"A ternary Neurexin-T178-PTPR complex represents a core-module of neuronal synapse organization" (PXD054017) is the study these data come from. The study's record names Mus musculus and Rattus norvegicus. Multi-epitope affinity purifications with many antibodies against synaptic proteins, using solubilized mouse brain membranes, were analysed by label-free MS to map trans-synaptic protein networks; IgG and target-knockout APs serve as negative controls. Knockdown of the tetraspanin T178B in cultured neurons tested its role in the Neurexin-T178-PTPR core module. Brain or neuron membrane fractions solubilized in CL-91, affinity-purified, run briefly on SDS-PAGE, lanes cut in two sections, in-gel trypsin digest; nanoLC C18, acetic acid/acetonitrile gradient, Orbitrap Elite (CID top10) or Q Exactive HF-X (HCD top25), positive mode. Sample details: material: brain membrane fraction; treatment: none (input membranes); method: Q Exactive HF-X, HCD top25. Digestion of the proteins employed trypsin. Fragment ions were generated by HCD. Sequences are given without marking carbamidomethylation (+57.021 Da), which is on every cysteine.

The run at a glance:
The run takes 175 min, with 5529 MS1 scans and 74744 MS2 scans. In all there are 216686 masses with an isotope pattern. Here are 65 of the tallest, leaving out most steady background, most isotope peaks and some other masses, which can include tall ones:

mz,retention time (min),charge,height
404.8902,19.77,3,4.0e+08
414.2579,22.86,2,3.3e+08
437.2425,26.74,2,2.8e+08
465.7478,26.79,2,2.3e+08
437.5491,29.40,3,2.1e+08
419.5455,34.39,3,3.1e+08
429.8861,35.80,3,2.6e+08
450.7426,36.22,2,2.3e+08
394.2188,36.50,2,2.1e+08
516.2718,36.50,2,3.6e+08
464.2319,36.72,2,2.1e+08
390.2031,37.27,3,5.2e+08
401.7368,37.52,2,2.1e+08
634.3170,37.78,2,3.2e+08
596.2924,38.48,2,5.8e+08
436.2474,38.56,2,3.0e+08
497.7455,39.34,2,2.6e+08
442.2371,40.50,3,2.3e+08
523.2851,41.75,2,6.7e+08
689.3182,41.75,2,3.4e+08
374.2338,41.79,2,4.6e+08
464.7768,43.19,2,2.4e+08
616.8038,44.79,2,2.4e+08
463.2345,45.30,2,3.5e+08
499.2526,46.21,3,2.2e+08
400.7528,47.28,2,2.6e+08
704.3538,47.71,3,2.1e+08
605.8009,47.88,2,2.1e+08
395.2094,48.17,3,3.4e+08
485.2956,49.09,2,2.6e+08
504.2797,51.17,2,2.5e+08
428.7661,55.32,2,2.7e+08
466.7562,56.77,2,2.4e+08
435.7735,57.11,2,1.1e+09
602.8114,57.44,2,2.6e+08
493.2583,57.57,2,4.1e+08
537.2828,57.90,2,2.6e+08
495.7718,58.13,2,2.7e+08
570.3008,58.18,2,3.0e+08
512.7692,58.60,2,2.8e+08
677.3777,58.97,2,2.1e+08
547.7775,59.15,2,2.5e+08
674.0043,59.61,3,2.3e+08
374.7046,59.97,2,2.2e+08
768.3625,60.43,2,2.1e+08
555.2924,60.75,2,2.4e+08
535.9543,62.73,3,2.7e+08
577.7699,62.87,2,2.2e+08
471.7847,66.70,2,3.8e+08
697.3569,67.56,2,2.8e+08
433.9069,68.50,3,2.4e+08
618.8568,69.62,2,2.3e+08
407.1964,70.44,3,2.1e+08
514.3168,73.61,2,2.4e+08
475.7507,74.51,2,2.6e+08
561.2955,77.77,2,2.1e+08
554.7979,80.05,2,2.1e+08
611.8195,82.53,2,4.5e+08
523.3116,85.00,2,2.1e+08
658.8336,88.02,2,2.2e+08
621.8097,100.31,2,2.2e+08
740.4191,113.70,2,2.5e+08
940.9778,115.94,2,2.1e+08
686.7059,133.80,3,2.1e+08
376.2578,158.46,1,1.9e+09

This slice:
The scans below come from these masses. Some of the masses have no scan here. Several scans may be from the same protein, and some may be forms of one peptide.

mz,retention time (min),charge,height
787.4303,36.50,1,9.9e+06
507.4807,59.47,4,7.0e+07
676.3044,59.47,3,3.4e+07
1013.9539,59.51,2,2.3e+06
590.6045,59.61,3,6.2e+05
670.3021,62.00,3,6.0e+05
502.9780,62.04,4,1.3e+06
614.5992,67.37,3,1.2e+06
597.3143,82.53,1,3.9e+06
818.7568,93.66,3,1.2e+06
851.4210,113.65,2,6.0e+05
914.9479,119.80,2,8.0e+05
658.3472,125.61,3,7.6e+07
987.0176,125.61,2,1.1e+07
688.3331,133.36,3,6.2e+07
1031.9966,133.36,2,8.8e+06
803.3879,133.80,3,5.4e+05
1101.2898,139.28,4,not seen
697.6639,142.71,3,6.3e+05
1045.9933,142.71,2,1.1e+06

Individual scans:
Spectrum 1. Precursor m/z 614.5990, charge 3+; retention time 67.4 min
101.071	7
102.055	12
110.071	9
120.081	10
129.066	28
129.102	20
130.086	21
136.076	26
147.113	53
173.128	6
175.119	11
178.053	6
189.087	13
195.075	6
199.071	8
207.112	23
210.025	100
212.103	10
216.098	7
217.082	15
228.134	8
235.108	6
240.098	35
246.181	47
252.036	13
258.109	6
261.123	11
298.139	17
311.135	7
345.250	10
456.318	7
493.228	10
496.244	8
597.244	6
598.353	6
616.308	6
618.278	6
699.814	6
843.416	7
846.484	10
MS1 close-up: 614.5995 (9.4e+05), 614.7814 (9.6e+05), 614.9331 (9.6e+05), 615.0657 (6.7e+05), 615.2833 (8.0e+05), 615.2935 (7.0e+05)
Matched peaks: imm. Q (101.071), a1 (102.055), imm. H (110.071), imm. Y (136.076), b2-H2O (240.098), b2 (258.109), b3-H2O (311.135), y4 (493.228), y10++ (618.278), y11++ (699.814)
Peptide matches:
1) EQADYCVSHMKPYVD 0.90

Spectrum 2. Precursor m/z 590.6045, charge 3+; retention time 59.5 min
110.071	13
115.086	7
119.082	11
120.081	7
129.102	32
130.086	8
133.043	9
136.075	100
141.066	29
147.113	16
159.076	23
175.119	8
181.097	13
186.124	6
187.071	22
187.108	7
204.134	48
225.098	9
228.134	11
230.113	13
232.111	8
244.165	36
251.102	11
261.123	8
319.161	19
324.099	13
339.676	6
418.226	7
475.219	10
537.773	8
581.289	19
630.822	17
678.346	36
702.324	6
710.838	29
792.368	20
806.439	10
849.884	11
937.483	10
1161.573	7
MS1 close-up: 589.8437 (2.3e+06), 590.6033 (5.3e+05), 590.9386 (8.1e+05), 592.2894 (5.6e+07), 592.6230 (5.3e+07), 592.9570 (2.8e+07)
Matched peaks: imm. H (110.071), y1-H2O (129.102), y1-NH3 (130.086), imm. C(cam) (133.043), imm. Y (136.075), y1 (147.113), a2 (159.076), y2-H2O (186.124), b2 (187.071), y2-NH3 (187.108), y2 (204.134), internal SH (225.098), internal PY (261.123), y3 (319.161), internal YC (324.099), y6++ (339.676), y4 (418.226), internal PYVD (475.219), y9++ (537.773), y5 (581.289), y11++ (630.822), y6 (678.346), y12-NH3++ (702.324), y12++ (710.838), y13++ (792.368), y7 (806.439), y14++ (849.884), y8 (937.483), y10 (1161.573)
Peptide matches:
1) ADYCVSHMKPYVDGK 0.99

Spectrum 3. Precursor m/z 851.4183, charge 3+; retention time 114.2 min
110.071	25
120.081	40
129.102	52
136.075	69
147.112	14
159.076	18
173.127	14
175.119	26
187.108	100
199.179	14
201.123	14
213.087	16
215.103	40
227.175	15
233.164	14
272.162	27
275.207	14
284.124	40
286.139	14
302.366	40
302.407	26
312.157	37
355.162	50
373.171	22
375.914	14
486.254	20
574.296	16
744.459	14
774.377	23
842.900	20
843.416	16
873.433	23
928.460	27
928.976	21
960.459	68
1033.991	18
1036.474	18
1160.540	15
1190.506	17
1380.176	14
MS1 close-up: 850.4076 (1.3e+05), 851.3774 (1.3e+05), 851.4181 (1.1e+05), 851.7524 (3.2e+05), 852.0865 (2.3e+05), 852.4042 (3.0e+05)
Matched peaks: imm. F (120.081), y1-H2O (129.102), y1 (147.112), internal SA (159.076), a2 (187.108), internal PD (213.087), b2 (215.103), internal SAL (272.162), y2 (275.207), b3-H2O (284.124), internal PDV (312.157), b4-H2O (355.162), b4 (373.171), b5 (486.254), y6 (744.459), y16-CH4SO++ (928.460), y16-CH4SO++ M+1 (928.976), y16++ (960.459), y17++ (1033.991)
Peptide matches:
1) DVSALFPDVVNCM[+15.9949]QTDNLELKK 0.90

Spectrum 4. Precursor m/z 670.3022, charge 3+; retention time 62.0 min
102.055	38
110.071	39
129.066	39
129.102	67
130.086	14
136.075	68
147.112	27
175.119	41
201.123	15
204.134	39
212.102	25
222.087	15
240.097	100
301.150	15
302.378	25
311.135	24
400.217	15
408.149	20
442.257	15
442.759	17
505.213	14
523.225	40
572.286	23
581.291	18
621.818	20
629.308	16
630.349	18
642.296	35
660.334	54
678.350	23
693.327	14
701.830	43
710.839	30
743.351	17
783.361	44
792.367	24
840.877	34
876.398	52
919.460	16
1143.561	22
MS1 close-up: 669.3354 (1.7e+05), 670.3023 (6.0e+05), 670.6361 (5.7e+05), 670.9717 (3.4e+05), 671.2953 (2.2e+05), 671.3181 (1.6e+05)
Matched peaks: nothing assigned
Peptide matches: not identified

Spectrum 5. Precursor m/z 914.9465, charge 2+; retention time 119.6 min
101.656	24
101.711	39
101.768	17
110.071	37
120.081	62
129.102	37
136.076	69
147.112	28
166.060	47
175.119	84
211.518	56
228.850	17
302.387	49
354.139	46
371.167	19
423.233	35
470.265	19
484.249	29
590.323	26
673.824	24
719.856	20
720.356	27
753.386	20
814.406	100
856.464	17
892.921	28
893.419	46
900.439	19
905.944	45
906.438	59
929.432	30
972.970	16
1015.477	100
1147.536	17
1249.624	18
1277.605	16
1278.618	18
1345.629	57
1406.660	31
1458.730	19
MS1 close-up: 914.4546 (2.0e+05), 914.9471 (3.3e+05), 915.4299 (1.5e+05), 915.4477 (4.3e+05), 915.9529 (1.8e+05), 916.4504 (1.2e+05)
Matched peaks: imm. F (120.081), imm. Y (136.076), y1 (175.119), b3-NH3 (354.139), b3 (371.167), y3 (423.233), b4 (484.249), b7 (753.386), y6 (814.406), b8 (900.439), precursor-H2O++ (905.944), precursor-NH3++ (906.438), y7 (929.432), b9 (1015.477), y9 (1147.536), a11 (1249.624), b11 (1277.605), b11 M+1 (1278.618), y11 (1345.629), b12 (1406.660), y12 (1458.730)
Peptide matches:
1) [+27.9949]-GRELPTAFDYVEFTR 0.70

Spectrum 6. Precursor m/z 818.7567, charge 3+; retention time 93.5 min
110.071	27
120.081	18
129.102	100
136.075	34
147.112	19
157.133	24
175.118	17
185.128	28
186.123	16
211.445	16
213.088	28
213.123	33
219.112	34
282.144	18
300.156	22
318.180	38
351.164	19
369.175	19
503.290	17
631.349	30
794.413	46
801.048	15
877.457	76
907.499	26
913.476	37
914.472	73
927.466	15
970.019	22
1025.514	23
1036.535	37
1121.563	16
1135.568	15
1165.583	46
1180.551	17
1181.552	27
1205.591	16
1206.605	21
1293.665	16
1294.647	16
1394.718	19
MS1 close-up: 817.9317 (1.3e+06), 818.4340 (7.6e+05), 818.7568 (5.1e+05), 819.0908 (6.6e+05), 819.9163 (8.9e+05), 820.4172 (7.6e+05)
Matched peaks: nothing assigned
Peptide matches: unidentified

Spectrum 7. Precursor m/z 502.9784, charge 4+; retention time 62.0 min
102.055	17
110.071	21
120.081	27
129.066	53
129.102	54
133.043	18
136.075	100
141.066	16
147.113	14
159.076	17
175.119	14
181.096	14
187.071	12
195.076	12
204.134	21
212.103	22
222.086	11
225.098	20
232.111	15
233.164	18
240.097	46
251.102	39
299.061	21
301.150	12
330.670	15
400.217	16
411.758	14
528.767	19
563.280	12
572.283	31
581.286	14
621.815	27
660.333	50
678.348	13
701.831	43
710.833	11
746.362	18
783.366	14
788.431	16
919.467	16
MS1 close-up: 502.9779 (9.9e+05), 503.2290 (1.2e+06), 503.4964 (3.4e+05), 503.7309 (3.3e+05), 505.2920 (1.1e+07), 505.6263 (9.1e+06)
Matched peaks: nothing assigned
Peptide matches: unknown

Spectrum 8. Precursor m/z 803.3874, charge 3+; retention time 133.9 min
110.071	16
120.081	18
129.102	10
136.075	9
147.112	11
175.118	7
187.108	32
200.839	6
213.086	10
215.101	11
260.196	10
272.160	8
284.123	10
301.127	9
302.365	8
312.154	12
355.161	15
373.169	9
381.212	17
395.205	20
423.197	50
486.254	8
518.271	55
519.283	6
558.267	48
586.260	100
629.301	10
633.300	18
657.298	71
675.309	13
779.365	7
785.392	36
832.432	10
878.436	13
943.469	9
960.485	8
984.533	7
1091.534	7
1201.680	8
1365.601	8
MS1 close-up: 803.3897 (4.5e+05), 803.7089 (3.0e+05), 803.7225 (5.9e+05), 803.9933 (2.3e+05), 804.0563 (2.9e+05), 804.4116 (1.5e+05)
Relative to scan 3, the neutral mass is about 144.09 Da lighter. Shared peaks include scan 3's b2, b4, b5 and y1.
Matched peaks: imm. F (120.081), y1-H2O (129.102), y1 (147.112), a2 (187.108), b2 (215.101), y2 (260.196), internal SAL (272.160), b3-H2O (284.123), internal PDV (312.154), b4-H2O (355.161), b4 (373.169), b5 (486.254), y7 (832.432), y8-NH3 (943.469), y8 (960.485), y9 (1091.534), y11 (1365.601)
Peptide matches:
1) DVSALFPDVVNCMQTDNLELK 0.99

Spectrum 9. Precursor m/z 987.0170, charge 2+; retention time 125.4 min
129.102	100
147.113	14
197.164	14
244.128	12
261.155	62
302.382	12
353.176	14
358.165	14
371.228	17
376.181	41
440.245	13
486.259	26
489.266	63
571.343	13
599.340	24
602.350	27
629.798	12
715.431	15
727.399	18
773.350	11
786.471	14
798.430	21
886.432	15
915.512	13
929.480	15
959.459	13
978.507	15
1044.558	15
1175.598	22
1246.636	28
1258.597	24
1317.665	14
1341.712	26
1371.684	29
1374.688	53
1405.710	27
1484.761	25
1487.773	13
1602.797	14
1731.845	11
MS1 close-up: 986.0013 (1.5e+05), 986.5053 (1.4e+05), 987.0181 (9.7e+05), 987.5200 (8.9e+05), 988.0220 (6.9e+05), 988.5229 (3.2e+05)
Matched peaks: y1-H2O (129.102), y1 (147.113), y2-NH3 (244.128), y2 (261.155), internal IED (358.165), b3 (371.228), y3 (376.181), b4 (486.259), y4 (489.266), a5 (571.343), b5 (599.340), y5 (602.350), b12++ (629.798), y6 (715.431), b7 (727.399), y7 (786.471), b8 (798.430), y8 (915.512), b9 (929.480), precursor-NH3++ (978.507), y9 (1044.558), y10 (1175.598), y11 (1246.636), b12 (1258.597), y12 (1317.665), b13 (1371.684), y13 (1374.688), b14 (1484.761), y14 (1487.773), y15 (1602.797), y16 (1731.845)
Peptide matches:
1) KIEDLGAAMEEALILDNK 0.99

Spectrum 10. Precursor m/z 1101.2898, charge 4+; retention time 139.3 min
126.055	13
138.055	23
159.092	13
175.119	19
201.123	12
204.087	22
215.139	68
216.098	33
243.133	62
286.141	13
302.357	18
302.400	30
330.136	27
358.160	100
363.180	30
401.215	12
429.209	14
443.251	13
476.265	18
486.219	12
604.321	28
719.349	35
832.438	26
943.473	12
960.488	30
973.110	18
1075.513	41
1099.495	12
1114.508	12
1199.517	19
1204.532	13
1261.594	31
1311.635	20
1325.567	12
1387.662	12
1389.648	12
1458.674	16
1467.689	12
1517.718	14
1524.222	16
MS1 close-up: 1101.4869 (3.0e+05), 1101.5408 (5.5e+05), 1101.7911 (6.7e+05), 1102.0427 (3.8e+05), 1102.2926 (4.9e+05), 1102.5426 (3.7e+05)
Matched peaks: imm. W (159.092), y1 (175.119), internal TV (201.123), a2 (215.139), b2 (243.133), internal DLG (286.141), b3 (358.160), y3 (363.180), y4 (476.265), y5 (604.321), y6 (719.349), y7 (832.438), y8-NH3 (943.473), y8 (960.488), y9 (1075.513), y10 (1261.594), y11 (1389.648), y25-NH3++ (1458.674), y12 (1517.718)
Peptide matches:
1) IEDLGAAMEEALILDNKYTEHSTVGLAQQWDQLDQLGMR 0.90

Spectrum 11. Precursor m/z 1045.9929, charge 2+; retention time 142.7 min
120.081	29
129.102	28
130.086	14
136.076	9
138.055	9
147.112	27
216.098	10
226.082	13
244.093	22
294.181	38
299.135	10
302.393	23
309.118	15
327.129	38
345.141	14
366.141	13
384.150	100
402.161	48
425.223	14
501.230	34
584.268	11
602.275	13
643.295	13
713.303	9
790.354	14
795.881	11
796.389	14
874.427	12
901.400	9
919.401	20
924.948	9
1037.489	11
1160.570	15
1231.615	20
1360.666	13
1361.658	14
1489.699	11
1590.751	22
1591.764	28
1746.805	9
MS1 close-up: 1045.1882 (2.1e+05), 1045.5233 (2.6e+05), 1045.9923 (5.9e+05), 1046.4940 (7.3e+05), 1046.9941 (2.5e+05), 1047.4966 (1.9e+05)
Matched peaks: imm. F (120.081), y1-H2O (129.102), y1-NH3 (130.086), y1 (147.112), a2 (216.098), b2-H2O (226.082), b2 (244.093), y2 (294.181), b3-H2O (327.129), b3 (345.141), internal FSM (366.141), b4-H2O (384.150), b4 (402.161), y3 (425.223), b5 (501.230), b6-H2O (584.268), b6 (602.275), y5 (643.295), b7-H2O (713.303), y6 (790.354), y13++ (795.881), y13++ M+1 (796.389), y7-H2O (901.400), y7 (919.401), precursor-NH3++ (1037.489), y9 (1160.570), y10 (1231.615), y11 (1360.666), y11 M+1 (1361.658), y12 (1489.699), y13 (1590.751), y13 M+1 (1591.764)
Peptide matches:
1) [+27.9949]-NTTGVTEEALKEFSMMFK 0.90

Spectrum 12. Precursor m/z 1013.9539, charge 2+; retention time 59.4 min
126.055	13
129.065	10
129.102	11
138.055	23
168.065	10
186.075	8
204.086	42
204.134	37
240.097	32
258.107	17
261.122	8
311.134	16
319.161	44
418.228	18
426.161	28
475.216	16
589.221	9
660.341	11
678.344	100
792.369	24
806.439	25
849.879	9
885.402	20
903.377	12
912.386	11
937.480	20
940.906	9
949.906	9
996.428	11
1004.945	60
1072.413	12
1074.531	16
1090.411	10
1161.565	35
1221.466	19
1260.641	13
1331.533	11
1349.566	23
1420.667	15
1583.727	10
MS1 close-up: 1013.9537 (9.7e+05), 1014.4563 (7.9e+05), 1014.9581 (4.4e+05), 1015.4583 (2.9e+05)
Compared with scan 1, this peptide measures about 185.12 Da heavier. Recurring here: that scan's b2. Shifted by that mass, divided by the ion's charge: scan 1's y4 to 678.344 (y6 here), y11++ to 792.369 (y13++ here).
Matched peaks: y1-H2O (129.102), y2 (204.134), b2-H2O (240.097), b2 (258.107), internal PY (261.122), b3-H2O (311.134), y3 (319.161), y4 (418.228), b4-H2O (426.161), internal PYVD (475.216), b5-H2O (589.221), y6-H2O (660.341), y6 (678.344), y13++ (792.369), y7 (806.439), y14++ (849.879), y15++ (885.402), b15-H2O++ (903.377), b15++ (912.386), y8 (937.480), b16++ (940.906), precursor-H2O++ (1004.945), b9-H2O (1072.413), y9 (1074.531), b9 (1090.411), y10 (1161.565), b10 (1221.466), y11 (1260.641), b11-H2O (1331.533), b11 (1349.566), y12 (1420.667), y13 (1583.727)
Peptide matches:
1) EQADYCVSHMKPYVDGK 0.99

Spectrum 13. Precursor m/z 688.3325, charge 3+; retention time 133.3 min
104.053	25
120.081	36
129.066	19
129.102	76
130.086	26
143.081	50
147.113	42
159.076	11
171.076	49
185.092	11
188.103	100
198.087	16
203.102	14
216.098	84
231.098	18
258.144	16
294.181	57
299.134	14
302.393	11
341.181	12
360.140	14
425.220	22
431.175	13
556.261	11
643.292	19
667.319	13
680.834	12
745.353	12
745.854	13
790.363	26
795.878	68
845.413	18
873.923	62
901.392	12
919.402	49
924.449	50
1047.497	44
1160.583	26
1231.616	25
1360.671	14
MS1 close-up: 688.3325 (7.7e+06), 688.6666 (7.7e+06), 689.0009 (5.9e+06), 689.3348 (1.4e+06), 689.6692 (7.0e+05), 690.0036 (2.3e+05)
Relative to scan 11, the neutral mass is about 28.00 Da lighter. The peaks in common include that scan's y3, y5, y6, y7, y9, y10, y11 and y13++. Shifted by that mass: scan 11's b2 to 216.098.
Matched peaks: imm. M (104.053), imm. F (120.081), y1-H2O (129.102), y1-NH3 (130.086), y1 (147.113), internal TG (159.076), internal TT-H2O (185.092), a2 (188.103), b2-H2O (198.087), internal TT (203.102), b2 (216.098), internal TE (231.098), internal KE (258.144), y2 (294.181), b3-H2O (299.134), internal TEE (360.140), y3 (425.220), internal TEEA (431.175), y4 (556.261), y5 (643.292), y11++ (680.834), y12++ (745.353), b14-NH3++ (745.854), y6 (790.363), y13++ (795.878), y14++ (845.413), y15++ (873.923), y7-H2O (901.392), y7 (919.402), y16++ (924.449), y8 (1047.497), y9 (1160.583), y10 (1231.616), y11 (1360.671)
Peptide matches:
1) NTTGVTEEALKEFSMMFK 0.99

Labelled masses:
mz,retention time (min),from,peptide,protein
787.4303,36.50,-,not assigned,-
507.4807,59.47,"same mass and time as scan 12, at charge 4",EQADYCVSHMKPYVDGK,Sptan1
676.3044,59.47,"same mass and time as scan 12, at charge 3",EQADYCVSHMKPYVDGK,Sptan1
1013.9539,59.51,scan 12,EQADYCVSHMKPYVDGK,Sptan1
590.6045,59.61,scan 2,ADYCVSHMKPYVDGK,Sptan1
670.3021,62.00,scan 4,not assigned,-
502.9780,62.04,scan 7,not assigned,-
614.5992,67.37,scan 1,EQADYCVSHMKPYVD,Sptan1
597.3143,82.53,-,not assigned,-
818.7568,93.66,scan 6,not assigned,-
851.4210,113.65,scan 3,DVSALFPDVVNCM[+15.9949]QTDNLELKK,Ap1b1
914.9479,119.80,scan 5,[+27.9949]-GRELPTAFDYVEFTR (uncertain),"Sptan1, if the peptide is right"
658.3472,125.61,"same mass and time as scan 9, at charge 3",KIEDLGAAMEEALILDNK,Sptan1
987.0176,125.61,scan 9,KIEDLGAAMEEALILDNK,Sptan1
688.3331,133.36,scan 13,NTTGVTEEALKEFSMMFK,Sptan1
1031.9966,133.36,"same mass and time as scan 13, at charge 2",NTTGVTEEALKEFSMMFK,Sptan1
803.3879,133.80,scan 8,DVSALFPDVVNCMQTDNLELK,Ap1b1
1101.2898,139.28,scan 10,IEDLGAAMEEALILDNKYTEHSTVGLAQQWDQLDQLGMR,Sptan1
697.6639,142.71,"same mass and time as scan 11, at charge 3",[+27.9949]-NTTGVTEEALKEFSMMFK,Sptan1
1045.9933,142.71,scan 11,[+27.9949]-NTTGVTEEALKEFSMMFK,Sptan1

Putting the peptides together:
- Scans 1, 2, 9, 10, 11, 12 and 13: 6 peptides of Spectrin alpha chain, non-erythrocytic 1 (Sptan1, P16546). These scans cover residues 2264-2303, 2316-2333 and 2436-2452 of its 2472 residues. Scan 5 may belong here too.
- Scans 3 and 8: 2 peptides of AP-1 complex subunit beta-1 (Ap1b1, O35643). These scans cover residues 46-67 of its 943 residues.